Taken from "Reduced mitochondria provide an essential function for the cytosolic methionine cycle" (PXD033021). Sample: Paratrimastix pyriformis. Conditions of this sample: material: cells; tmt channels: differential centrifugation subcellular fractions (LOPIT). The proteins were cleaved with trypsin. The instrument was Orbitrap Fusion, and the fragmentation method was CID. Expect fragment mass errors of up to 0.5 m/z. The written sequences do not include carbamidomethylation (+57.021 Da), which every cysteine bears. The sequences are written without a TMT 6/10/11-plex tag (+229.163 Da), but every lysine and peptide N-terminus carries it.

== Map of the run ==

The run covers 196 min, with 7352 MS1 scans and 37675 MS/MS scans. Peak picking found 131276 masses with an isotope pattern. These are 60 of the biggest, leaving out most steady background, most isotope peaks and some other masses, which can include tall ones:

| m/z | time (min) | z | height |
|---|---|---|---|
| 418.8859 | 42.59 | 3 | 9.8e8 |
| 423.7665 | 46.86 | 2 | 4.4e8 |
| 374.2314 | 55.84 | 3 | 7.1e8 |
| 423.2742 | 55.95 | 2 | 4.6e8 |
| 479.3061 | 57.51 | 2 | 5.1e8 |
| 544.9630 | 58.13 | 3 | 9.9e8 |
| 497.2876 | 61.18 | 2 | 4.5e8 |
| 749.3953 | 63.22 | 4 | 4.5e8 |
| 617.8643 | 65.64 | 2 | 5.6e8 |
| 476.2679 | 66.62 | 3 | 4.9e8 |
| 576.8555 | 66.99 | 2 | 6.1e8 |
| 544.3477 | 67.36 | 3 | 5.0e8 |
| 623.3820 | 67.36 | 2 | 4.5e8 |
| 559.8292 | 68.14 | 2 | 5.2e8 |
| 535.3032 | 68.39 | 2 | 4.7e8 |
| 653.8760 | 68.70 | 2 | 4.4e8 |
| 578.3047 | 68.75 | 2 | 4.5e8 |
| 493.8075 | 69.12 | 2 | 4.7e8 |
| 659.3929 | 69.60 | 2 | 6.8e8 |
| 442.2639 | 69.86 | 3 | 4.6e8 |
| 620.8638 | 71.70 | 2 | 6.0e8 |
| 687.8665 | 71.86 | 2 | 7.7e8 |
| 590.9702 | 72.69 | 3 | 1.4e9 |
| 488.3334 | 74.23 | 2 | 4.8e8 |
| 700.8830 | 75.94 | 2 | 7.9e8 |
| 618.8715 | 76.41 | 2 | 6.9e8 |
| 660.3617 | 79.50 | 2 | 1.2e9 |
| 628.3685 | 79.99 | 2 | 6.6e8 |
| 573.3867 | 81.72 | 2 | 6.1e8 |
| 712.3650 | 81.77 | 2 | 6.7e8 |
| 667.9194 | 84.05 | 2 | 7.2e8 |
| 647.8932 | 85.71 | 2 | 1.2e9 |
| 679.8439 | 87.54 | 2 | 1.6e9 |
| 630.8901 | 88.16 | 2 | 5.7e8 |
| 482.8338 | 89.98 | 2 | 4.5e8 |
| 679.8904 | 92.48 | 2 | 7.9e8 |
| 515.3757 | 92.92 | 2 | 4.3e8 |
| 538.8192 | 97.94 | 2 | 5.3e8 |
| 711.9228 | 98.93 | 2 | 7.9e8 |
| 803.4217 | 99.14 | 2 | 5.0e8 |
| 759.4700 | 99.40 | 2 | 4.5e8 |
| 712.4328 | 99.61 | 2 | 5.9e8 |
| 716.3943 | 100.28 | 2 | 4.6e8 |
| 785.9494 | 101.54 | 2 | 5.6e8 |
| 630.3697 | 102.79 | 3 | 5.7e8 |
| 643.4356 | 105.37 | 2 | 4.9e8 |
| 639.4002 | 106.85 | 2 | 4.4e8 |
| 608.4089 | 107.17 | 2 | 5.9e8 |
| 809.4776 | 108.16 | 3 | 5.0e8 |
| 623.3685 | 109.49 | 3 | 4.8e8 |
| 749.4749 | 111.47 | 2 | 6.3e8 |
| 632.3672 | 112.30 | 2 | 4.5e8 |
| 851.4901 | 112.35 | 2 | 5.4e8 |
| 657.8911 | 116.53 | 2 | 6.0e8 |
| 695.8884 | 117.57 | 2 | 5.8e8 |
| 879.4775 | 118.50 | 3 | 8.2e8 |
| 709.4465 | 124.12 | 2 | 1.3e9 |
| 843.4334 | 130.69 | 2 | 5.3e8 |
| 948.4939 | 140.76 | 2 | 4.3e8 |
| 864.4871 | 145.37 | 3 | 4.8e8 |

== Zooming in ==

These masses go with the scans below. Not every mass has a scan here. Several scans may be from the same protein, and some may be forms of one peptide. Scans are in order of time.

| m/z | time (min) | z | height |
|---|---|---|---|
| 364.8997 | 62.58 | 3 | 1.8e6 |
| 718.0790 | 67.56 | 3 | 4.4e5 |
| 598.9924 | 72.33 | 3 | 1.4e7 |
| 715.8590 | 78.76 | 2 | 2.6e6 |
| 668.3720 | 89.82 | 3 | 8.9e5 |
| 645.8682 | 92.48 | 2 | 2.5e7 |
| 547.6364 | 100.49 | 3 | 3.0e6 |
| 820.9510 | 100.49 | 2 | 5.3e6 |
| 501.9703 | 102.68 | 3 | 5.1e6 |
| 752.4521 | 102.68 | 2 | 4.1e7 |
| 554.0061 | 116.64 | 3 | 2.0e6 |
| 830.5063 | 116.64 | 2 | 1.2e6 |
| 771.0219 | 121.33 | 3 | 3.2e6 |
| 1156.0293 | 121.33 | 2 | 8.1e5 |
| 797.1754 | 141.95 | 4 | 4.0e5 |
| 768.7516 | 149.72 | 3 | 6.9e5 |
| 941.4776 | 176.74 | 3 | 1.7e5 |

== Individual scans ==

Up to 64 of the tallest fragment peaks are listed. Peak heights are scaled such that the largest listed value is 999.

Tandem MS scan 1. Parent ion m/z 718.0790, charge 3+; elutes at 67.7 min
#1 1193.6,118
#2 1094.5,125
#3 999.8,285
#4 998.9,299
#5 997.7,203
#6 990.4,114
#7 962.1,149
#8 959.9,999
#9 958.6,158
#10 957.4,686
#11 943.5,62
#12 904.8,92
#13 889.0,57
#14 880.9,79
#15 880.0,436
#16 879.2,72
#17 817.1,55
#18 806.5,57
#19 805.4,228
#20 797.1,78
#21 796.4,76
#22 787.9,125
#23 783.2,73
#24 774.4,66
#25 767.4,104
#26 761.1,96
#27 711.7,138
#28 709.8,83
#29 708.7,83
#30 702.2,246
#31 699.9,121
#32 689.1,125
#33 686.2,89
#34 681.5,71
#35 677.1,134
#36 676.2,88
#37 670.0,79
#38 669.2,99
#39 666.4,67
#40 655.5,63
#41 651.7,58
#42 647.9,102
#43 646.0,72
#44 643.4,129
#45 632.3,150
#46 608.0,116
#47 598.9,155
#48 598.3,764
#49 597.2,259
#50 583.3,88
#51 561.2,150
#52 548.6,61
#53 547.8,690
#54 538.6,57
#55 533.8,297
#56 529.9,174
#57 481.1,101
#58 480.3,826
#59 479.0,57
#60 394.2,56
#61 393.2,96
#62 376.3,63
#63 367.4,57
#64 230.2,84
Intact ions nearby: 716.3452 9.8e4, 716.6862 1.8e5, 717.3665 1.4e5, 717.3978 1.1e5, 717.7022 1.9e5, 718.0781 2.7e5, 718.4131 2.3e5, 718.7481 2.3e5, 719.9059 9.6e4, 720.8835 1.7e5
Labelled peaks:
y_2^2+: 367.4
y_1: 376.3
y_4^2+: 480.3
y_5^2+: 529.9
b_8^2+: 547.8
b_3: 561.2
b_9^2+: 597.2
y_6^2+: 598.3
b_4: 632.3
b_10^2+: 646.0
y_9^2+: 761.1
y_10^2+: 796.4
b_12-H2O^2+: 880.0
b_12^2+: 889.0
y_12^2+: 904.8
b_7: 957.4
b_7 M+1: 958.6
b_8: 1094.5
b_9: 1193.6
Best hit: DSEAPLDHVPEKK (secure, 99%)
Source protein: Narbonolide/10-deoxymethynolide synthase PikA1 (PAPYR_8948, A0ABQ8U9J5)

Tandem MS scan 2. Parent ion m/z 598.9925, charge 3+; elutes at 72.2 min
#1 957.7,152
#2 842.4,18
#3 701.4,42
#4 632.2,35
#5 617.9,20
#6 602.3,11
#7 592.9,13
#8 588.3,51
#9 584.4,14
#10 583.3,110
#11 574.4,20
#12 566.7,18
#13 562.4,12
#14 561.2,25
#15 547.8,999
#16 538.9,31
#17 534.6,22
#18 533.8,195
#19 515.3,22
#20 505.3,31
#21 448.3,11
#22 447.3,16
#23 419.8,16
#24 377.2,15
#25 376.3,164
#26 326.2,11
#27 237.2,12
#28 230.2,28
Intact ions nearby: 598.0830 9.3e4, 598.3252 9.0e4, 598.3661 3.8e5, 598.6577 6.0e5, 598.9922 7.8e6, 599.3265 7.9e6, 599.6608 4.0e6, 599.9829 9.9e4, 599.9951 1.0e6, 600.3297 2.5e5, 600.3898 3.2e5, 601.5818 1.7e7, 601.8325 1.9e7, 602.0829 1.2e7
Relative to scan 1, the neutral mass is about 357.26 Da lighter. Shared peaks include scan 1's b_3, b_4, b_8^2+ and y_1.
Labelled peaks:
y_1: 376.3
y_1 M+1: 377.2
y_2: 505.3
y_7^2+: 533.8
b_8-H2O^2+: 538.9
b_8^2+: 547.8
b_3: 561.2
b_3 M+1: 562.4
b_9-H2O^2+: 588.3
b_4: 632.2
y_4: 701.4
b_6: 842.4
Best hit: DSEAPLDHVPEK (secure, 99%)
Source protein: Narbonolide/10-deoxymethynolide synthase PikA1 (PAPYR_8948, A0ABQ8U9J5)

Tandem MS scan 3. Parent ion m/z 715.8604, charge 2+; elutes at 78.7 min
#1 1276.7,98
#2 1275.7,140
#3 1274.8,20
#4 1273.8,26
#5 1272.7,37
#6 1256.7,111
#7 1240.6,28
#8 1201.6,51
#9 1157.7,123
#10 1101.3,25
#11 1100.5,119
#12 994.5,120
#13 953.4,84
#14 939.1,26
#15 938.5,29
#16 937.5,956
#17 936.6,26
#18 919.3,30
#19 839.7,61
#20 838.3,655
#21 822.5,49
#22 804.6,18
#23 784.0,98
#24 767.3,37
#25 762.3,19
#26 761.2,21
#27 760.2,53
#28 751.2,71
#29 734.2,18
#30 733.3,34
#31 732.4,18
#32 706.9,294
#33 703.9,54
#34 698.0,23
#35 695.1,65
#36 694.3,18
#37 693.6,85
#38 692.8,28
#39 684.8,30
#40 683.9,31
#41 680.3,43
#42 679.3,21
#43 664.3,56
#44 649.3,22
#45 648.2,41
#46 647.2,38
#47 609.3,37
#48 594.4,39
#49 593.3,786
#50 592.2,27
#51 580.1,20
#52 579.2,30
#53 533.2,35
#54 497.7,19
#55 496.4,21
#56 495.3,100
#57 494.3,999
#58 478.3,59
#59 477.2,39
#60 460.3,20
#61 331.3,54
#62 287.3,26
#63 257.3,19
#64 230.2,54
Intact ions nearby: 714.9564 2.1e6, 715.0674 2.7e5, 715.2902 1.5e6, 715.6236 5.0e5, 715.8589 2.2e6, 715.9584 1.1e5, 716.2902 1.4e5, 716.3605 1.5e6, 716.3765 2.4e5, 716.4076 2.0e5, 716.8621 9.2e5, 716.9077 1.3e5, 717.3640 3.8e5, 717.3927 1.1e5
Labelled peaks:
b_1: 331.3
b_2-H2O: 460.3
b_2: 478.3
y_4: 494.3
y_4 M+1: 495.3
y_5-NH3: 592.2
b_3: 593.3
b_3 M+1: 594.4
y_5: 609.3
b_4: 664.3
y_6: 680.3
parent-H2O^2+: 706.9
b_5-H2O: 733.3
b_5-H2O M+1: 734.2
b_6: 822.5
y_8: 838.3
b_7: 937.5
b_7 M+1: 938.5
y_9: 953.4
b_8: 994.5
y_10: 1100.5
b_9: 1157.7
b_10: 1256.7
Best hit: TFDASAN[+0.9840]GYVR (secure, 99%)
Source protein: Narbonolide/10-deoxymethynolide synthase PikA1 (PAPYR_8948, A0ABQ8U9J5)

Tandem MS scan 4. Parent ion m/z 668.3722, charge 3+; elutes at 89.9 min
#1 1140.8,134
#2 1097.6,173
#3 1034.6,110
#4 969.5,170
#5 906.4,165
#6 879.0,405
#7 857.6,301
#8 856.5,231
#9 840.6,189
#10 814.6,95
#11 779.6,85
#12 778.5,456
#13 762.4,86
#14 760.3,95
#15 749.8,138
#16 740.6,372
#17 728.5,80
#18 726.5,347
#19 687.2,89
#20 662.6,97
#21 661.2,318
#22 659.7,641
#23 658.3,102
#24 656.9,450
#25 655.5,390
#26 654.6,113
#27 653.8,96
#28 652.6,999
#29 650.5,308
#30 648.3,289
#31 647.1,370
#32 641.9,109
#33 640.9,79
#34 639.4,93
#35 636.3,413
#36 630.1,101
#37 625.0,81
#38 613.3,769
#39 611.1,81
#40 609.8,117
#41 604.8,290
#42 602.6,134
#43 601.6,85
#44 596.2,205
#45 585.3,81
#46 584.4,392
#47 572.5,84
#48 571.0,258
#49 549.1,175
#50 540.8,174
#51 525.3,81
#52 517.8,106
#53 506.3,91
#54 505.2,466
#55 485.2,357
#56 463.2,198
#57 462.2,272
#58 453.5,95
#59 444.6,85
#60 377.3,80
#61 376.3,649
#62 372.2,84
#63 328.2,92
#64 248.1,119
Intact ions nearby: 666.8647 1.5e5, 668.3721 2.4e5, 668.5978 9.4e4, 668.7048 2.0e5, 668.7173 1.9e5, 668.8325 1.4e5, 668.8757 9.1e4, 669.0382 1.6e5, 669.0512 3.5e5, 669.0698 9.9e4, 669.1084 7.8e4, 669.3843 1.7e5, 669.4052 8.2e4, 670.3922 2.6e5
Labelled peaks:
b_2: 372.2
y_1: 376.3
y_1 M+1: 377.3
b_8^2+ or b_3: 485.2
y_2: 505.2
y_2 M+1: 506.3
y_6^2+: 517.8
b_4: 584.4
b_4 M+1: 585.3
b_10^2+: 613.3
y_8^2+: 639.4
b_5: 655.5
parent-H2O^3+: 662.6
b_6: 726.5
b_12^2+: 749.8
y_11^2+ or y_4-H2O: 760.3
y_4: 778.5
y_4 M+1: 779.6
b_13^2+: 814.6
b_7: 840.6
y_5: 906.4
b_8: 969.5
y_6: 1034.6
b_9: 1097.6
Best hit: AALVAANEQQLCEK (secure, 99%)
Source protein: Narbonolide/10-deoxymethynolide synthase PikA1 (PAPYR_8948, A0ABQ8U9J5)

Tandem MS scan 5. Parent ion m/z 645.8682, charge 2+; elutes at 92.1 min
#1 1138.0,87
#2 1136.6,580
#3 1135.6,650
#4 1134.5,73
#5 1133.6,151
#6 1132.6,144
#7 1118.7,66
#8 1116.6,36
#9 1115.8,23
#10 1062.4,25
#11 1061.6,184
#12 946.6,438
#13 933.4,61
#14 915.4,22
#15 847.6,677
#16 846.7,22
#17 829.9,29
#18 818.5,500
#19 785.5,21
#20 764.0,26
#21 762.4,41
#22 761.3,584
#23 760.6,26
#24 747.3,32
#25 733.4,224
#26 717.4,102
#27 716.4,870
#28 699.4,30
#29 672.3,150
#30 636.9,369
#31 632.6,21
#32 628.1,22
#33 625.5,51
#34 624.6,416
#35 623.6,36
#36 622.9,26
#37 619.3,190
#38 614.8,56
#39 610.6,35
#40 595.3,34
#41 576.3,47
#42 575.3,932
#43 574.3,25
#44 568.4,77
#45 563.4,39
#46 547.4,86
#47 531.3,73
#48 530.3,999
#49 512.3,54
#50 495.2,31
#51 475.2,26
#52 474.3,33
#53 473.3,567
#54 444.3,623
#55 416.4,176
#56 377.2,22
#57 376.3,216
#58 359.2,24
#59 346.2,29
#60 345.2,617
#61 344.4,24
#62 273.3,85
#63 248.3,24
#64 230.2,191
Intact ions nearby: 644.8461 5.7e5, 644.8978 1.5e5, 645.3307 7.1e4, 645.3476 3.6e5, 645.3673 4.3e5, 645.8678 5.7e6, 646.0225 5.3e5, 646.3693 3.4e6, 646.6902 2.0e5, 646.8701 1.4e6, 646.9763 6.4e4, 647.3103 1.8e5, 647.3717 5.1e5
Labelled peaks:
b_1: 345.2
y_1: 376.3
y_1 M+1: 377.2
a_2: 416.4
b_2: 444.3
y_2: 473.3
y_2 M+1: 474.3
y_3-H2O: 512.3
y_3: 530.3
y_3 M+1: 531.3
a_3: 547.4
b_3: 575.3
b_3 M+1: 576.3
parent-H2O^2+: 636.9
y_4-NH3: 699.4
y_4: 716.4
y_4 M+1: 717.4
a_4: 733.4
b_4: 761.3
b_4 M+1: 762.4
b_5: 818.5
y_5: 847.6
b_6: 915.4
y_6: 946.6
Best hit: DVMWGPK (secure, 99%)
Source protein: Narbonolide/10-deoxymethynolide synthase PikA1 (PAPYR_8948, A0ABQ8U9J5)

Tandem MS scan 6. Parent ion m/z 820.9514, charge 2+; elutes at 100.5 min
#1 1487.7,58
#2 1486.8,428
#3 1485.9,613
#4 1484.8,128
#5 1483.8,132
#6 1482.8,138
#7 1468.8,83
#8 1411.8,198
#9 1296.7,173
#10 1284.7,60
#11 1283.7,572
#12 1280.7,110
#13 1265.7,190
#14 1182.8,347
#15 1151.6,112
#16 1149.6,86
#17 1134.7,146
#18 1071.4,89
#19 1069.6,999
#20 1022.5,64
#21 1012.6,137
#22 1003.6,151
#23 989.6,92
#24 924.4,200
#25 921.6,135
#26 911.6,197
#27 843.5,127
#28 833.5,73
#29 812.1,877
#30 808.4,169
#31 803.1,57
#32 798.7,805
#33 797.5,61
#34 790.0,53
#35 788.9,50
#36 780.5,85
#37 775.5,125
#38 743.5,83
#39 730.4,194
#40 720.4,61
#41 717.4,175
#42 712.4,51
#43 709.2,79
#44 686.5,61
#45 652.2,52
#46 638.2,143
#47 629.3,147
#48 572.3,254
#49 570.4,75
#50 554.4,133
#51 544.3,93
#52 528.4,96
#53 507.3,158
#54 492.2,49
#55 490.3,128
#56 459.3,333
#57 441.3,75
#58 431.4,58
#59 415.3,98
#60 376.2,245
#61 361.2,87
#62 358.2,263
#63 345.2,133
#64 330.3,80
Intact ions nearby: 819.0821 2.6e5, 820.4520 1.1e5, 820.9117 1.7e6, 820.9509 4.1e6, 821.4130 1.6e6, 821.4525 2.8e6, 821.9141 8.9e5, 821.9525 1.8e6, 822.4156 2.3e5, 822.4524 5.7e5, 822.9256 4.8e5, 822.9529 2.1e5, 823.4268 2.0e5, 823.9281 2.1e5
Labelled peaks:
a_1: 330.3
b_1: 358.2
y_1: 376.2
a_2: 431.4
b_2-H2O: 441.3
b_2: 459.3
y_2-NH3: 490.3
y_2: 507.3
a_3: 544.3
b_3-H2O: 554.4
b_3: 572.3
b_4: 629.3
y_3: 638.2
b_5-H2O: 712.4
b_5: 730.4
y_4-H2O: 780.5
y_4: 798.7
parent-H2O^2+: 812.1
b_6: 843.5
y_5: 911.6
b_7: 1003.6
y_6: 1012.6
y_7: 1069.6
b_8: 1134.7
y_8: 1182.8
b_9: 1265.7
y_9: 1283.7
y_9 M+1: 1284.7
Best hit: QTIGTLCMMK (secure, 99%)
Source protein: Narbonolide/10-deoxymethynolide synthase PikA1 (PAPYR_8948, A0ABQ8U9J5)

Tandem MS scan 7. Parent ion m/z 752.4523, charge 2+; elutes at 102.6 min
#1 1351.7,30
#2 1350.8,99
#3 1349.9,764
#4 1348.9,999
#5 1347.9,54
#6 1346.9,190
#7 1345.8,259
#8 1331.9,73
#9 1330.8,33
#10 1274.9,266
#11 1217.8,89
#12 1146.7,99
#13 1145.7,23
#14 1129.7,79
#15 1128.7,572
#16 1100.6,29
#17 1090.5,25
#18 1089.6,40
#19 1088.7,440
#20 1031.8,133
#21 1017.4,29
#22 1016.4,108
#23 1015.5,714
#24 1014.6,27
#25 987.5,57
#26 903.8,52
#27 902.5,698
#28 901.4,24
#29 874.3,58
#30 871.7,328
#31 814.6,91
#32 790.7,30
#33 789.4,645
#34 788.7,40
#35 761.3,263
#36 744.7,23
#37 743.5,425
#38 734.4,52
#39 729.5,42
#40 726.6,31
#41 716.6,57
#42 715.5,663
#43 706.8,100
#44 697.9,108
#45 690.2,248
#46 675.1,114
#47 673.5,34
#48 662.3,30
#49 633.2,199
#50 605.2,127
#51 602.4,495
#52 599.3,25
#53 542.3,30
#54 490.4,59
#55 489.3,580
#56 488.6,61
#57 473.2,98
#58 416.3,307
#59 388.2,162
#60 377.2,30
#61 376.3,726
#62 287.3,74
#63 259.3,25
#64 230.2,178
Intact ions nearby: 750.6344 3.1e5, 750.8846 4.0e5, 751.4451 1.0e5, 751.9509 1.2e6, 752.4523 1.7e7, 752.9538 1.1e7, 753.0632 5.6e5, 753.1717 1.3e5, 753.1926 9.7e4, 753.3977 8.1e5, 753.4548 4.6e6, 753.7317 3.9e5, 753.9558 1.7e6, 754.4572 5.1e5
Labelled peaks:
a_1: 259.3
b_1: 287.3
y_1: 376.3
y_1 M+1: 377.2
a_2: 388.2
b_2: 416.3
b_3: 473.2
y_2: 489.3
y_2 M+1: 490.4
y_3: 602.4
a_4: 605.2
b_4: 633.2
a_5: 662.3
b_5: 690.2
y_4: 715.5
y_4 M+1: 716.6
parent-H2O^2+: 743.5
a_6: 761.3
b_6: 789.4
y_5: 814.6
y_6: 871.7
b_7: 902.5
a_8: 987.5
y_7-NH3: 1014.6
b_8: 1015.5
b_8 M+1: 1016.4
y_7: 1031.8
y_8: 1088.7
y_8 M+1: 1089.6
a_9: 1100.6
b_9: 1128.7
b_9 M+1: 1129.7
y_9: 1217.8
Best hit: GEGCGVLLLK (secure, 99%)
Source protein: Narbonolide/10-deoxymethynolide synthase PikA1 (PAPYR_8948, A0ABQ8U9J5)

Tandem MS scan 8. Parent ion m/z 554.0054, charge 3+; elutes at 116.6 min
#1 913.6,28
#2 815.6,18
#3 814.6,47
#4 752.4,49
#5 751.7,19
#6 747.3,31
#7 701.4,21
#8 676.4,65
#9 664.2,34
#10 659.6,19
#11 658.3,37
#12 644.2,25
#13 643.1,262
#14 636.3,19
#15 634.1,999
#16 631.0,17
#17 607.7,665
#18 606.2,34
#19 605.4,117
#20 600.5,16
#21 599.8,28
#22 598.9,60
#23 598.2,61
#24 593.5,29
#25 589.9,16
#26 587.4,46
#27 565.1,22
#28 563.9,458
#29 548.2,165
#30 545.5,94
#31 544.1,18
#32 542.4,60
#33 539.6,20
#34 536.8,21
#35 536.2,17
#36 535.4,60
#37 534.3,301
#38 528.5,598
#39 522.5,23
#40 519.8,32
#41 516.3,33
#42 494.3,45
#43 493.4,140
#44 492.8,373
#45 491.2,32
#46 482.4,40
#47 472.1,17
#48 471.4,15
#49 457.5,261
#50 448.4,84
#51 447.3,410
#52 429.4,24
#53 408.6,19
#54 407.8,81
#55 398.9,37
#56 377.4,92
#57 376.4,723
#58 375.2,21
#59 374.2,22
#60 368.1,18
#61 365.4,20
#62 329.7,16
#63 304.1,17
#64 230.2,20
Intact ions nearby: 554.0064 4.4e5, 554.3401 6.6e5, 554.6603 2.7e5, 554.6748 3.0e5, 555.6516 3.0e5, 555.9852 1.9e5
Labelled peaks:
y_6^2+: 374.2
y_1: 376.4
y_1 M+1: 377.4
b_6^2+: 407.8
y_2-H2O: 429.4
y_2: 447.3
y_2 M+1: 448.4
b_7^2+: 457.5
b_8^2+: 492.8
b_9^2+: 528.5
y_3: 534.3
y_3 M+1: 535.4
parent-H2O^3+: 548.2
b_10^2+: 563.9
y_4-H2O: 587.4
y_4: 605.4
y_4 M+1: 606.2
b_11^2+: 607.7
b_12-H2O^2+: 634.1
b_12^2+: 643.1
y_5: 676.4
b_5: 701.4
b_6: 814.6
b_6 M+1: 815.6
b_7: 913.6
Best hit: AAVETLVAAASAK (secure, 99%)
Source protein: Narbonolide/10-deoxymethynolide synthase PikA1 (PAPYR_8948, A0ABQ8U9J5)

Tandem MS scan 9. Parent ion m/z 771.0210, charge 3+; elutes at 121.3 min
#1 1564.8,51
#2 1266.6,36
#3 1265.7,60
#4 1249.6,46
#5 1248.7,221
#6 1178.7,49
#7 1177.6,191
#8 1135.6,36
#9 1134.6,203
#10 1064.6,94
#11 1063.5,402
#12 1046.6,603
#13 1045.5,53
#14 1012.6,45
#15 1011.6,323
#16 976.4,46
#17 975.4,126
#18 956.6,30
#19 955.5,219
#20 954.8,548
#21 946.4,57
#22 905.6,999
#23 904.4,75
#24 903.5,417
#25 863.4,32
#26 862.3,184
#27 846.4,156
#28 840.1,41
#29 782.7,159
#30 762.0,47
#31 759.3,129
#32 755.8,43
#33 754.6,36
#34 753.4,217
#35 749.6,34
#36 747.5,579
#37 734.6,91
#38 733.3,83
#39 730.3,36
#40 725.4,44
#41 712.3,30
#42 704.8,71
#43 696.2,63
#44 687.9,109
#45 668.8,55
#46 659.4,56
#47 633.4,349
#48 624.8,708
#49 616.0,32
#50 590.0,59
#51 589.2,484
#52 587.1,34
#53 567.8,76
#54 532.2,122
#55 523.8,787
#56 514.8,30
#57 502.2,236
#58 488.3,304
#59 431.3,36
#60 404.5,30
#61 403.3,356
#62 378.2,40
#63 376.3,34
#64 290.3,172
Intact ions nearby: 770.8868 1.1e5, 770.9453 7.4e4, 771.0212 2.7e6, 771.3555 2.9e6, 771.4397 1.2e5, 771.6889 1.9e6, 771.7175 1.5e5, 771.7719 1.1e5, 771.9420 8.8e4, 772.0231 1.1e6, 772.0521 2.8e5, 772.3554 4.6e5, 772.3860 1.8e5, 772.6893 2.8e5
Labelled peaks:
y_2: 290.3
y_3: 403.3
y_3 M+1: 404.5
b_6^2+: 488.3
y_4: 502.2
y_9^2+: 532.2
y_10^2+: 567.8
b_9^2+: 624.8
y_5: 633.4
y_12^2+: 668.8
b_10^2+: 704.8
y_13^2+: 725.4
b_11^2+: 733.3
y_6: 747.5
y_14^2+ or b_12^2+: 782.7
b_13^2+: 840.1
y_7: 846.4
b_5: 862.3
b_5 M+1: 863.4
y_8: 903.5
y_8 M+1: 904.4
b_14^2+: 905.6
b_15^2+: 954.8
b_6 or y_17-H2O^2+: 975.4
b_16^2+: 1011.6
y_9-H2O: 1045.5
b_7: 1046.6
y_9: 1063.5
y_9 M+1: 1064.6
y_10: 1134.6
y_10 M+1: 1135.6
b_8: 1177.6
b_8 M+1: 1178.7
b_9: 1248.7
b_9 M+1: 1249.6
y_11: 1265.7
y_11 M+1: 1266.6
Best hit: NNECDLAMACGVNMVLDR (secure, 99%)
Source protein: Narbonolide/10-deoxymethynolide synthase PikA1 (PAPYR_8948, A0ABQ8U9J5)

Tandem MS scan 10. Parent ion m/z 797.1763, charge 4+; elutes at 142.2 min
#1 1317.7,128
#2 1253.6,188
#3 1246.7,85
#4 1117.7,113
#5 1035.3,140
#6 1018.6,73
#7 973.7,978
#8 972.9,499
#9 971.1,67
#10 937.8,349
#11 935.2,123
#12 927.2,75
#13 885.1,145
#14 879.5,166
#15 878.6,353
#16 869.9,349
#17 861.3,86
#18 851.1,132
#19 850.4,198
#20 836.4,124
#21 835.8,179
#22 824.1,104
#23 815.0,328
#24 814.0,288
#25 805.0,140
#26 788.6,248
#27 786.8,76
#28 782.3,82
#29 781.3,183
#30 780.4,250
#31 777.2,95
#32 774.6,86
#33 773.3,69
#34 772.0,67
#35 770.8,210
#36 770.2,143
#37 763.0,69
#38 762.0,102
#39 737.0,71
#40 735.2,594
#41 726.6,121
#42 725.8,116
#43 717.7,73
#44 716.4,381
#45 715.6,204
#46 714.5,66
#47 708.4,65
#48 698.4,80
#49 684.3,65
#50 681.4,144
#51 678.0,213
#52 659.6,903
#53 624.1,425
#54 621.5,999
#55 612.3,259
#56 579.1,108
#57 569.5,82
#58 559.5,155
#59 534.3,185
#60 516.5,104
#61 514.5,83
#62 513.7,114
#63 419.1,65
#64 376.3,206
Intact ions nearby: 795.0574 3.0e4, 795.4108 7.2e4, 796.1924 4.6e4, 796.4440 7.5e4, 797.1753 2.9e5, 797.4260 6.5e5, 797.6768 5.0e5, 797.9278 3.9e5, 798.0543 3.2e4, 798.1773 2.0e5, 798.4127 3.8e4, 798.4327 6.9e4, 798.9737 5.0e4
Labelled peaks:
y_1: 376.3
y_3: 534.3
b_3: 569.5
y_9^2+: 621.5
y_15^3+ or b_8^2+: 624.1
b_9^2+: 659.6
y_10^2+: 678.0
y_4: 681.4
b_4: 698.4
y_11^2+: 735.2
y_12^2+ or y_19-H2O^3+: 770.8
y_5: 780.4
y_13^2+: 814.0
b_12-H2O^2+: 815.0
b_12^2+: 824.1
b_13-H2O^2+: 850.4
y_14^2+: 878.6
y_15^2+: 935.2
b_15^2+: 972.9
b_6: 1018.6
y_17^2+: 1035.3
b_7: 1117.7
b_8: 1246.7
b_20^2+: 1253.6
b_9: 1317.7
Best hit: LLLECCVEALESANLPIHNVM[+15.9949]GTK (secure, 99%)
Source protein: Narbonolide/10-deoxymethynolide synthase PikA1 (PAPYR_8948, A0ABQ8U9J5)

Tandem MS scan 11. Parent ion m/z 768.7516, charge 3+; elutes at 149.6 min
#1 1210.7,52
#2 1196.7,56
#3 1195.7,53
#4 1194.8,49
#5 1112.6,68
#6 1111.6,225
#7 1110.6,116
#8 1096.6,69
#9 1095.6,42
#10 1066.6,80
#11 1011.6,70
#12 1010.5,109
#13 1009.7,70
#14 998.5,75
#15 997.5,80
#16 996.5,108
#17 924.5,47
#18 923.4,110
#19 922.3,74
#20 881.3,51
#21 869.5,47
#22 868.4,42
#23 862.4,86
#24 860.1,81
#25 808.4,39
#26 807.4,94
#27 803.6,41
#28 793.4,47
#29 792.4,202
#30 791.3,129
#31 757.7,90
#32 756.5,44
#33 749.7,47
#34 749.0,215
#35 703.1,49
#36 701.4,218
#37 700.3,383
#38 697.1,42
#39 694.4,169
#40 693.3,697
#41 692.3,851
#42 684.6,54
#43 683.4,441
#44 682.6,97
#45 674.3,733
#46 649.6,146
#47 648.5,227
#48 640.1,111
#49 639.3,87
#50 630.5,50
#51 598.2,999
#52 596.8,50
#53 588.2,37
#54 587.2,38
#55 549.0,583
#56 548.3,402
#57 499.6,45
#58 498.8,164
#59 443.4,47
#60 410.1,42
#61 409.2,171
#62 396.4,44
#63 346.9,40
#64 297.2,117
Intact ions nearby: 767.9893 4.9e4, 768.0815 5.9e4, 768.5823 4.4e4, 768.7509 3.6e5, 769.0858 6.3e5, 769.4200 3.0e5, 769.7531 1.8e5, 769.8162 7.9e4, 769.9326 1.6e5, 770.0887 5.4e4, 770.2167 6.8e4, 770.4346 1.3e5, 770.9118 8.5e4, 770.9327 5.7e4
Labelled peaks:
y_3: 409.2
y_3 M+1: 410.1
b_7^2+: 498.8
b_8^2+: 548.3
b_3: 587.2
b_9^2+: 598.2
b_10-H2O^2+: 639.3
b_10^2+: 648.5
y_5-H2O: 674.3
y_5: 692.3
b_4: 700.3
b_4 M+1: 701.4
b_12^2+: 757.7
y_6: 791.3
b_13^2+: 807.4
b_6: 868.4
y_7: 922.3
b_7: 996.5
b_7 M+1: 997.5
b_8: 1095.6
y_9: 1110.6
b_9: 1194.8
Best hit: LEDIPAQVVTSMVPWPHR (secure, 99%)
Source protein: Narbonolide/10-deoxymethynolide synthase PikA1 (PAPYR_8948, A0ABQ8U9J5)

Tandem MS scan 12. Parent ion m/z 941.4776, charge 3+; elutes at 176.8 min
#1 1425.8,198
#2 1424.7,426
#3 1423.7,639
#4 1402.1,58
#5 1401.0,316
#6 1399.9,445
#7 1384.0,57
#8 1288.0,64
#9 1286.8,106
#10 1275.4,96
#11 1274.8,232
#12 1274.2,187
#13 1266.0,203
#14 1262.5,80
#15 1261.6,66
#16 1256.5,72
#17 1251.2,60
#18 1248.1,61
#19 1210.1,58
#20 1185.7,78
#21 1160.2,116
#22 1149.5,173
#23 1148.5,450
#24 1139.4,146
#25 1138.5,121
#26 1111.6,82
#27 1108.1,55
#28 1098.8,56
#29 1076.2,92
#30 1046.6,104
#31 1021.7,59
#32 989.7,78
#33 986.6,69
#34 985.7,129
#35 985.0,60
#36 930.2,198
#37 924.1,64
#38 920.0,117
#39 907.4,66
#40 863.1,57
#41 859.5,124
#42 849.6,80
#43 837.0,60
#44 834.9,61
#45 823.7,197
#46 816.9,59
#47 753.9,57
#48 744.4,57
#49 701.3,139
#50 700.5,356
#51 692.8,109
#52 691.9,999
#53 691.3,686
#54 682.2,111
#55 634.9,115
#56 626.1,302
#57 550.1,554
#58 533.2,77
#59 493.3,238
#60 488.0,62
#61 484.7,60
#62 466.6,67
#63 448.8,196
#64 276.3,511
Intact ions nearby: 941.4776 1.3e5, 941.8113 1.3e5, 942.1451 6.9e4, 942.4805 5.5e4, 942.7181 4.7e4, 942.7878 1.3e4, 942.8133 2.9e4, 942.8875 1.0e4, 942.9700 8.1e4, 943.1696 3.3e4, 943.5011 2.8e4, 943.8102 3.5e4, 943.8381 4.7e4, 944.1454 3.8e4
Labelled peaks:
y_2: 276.3
b_8^2+: 493.3
y_5: 533.2
b_9^2+: 550.1
b_12^2+: 700.5
b_8: 985.7
b_8 M+1: 986.6
b_9: 1098.8
y_10: 1138.5
b_10: 1185.7
b_21^2+: 1210.1
b_23^2+: 1274.2
b_11: 1286.8
b_12: 1399.9
b_12 M+1: 1401.0
y_13: 1423.7
y_13 M+1: 1424.7
Best hit: VISNLTGAISTLPSTPETFMEGAPC (probable, 90%)
Source protein: Narbonolide/10-deoxymethynolide synthase PikA1 (PAPYR_8948, A0ABQ8U9J5)

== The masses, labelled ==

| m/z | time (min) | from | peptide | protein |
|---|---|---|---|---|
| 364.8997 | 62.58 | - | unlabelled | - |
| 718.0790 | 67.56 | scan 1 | DSEAPLDHVPEKK | Narbonolide/10-deoxymethynolide synthase PikA1 (A0ABQ8U9J5) |
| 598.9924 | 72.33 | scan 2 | DSEAPLDHVPEK | Narbonolide/10-deoxymethynolide synthase PikA1 (A0ABQ8U9J5) |
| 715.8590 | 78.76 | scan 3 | TFDASAN[+0.9840]GYVR | Narbonolide/10-deoxymethynolide synthase PikA1 (A0ABQ8U9J5) |
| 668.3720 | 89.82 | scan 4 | AALVAANEQQLCEK | Narbonolide/10-deoxymethynolide synthase PikA1 (A0ABQ8U9J5) |
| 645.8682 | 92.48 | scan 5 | DVMWGPK | Narbonolide/10-deoxymethynolide synthase PikA1 (A0ABQ8U9J5) |
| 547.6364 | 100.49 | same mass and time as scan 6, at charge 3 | QTIGTLCMMK | Narbonolide/10-deoxymethynolide synthase PikA1 (A0ABQ8U9J5) |
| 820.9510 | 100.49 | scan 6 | QTIGTLCMMK | Narbonolide/10-deoxymethynolide synthase PikA1 (A0ABQ8U9J5) |
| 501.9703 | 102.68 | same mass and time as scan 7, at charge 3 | GEGCGVLLLK | Narbonolide/10-deoxymethynolide synthase PikA1 (A0ABQ8U9J5) |
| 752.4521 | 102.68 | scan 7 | GEGCGVLLLK | Narbonolide/10-deoxymethynolide synthase PikA1 (A0ABQ8U9J5) |
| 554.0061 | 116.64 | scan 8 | AAVETLVAAASAK | Narbonolide/10-deoxymethynolide synthase PikA1 (A0ABQ8U9J5) |
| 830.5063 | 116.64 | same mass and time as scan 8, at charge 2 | AAVETLVAAASAK | Narbonolide/10-deoxymethynolide synthase PikA1 (A0ABQ8U9J5) |
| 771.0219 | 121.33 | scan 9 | NNECDLAMACGVNMVLDR | Narbonolide/10-deoxymethynolide synthase PikA1 (A0ABQ8U9J5) |
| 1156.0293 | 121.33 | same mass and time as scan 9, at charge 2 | NNECDLAMACGVNMVLDR | Narbonolide/10-deoxymethynolide synthase PikA1 (A0ABQ8U9J5) |
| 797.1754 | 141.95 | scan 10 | LLLECCVEALESANLPIHNVM[+15.9949]GTK | Narbonolide/10-deoxymethynolide synthase PikA1 (A0ABQ8U9J5) |
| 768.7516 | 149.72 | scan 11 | LEDIPAQVVTSMVPWPHR | Narbonolide/10-deoxymethynolide synthase PikA1 (A0ABQ8U9J5) |
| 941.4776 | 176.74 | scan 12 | VISNLTGAISTLPSTPETFMEGAPC | Narbonolide/10-deoxymethynolide synthase PikA1 (A0ABQ8U9J5) |

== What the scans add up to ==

- Scans 1, 2, 3, 4, 5, 6, 7, 8, 9, 10, 11 and 12: 12 peptides of Narbonolide/10-deoxymethynolide synthase PikA1 (PAPYR_8948, A0ABQ8U9J5). These scans cover residues 1090-1113, 1187-1214, 1224-1244, 1383-1400, 1495-1508, 1514-1526, 1577-1583, 1708-1720 and 1766-1790 of its 17079 residues.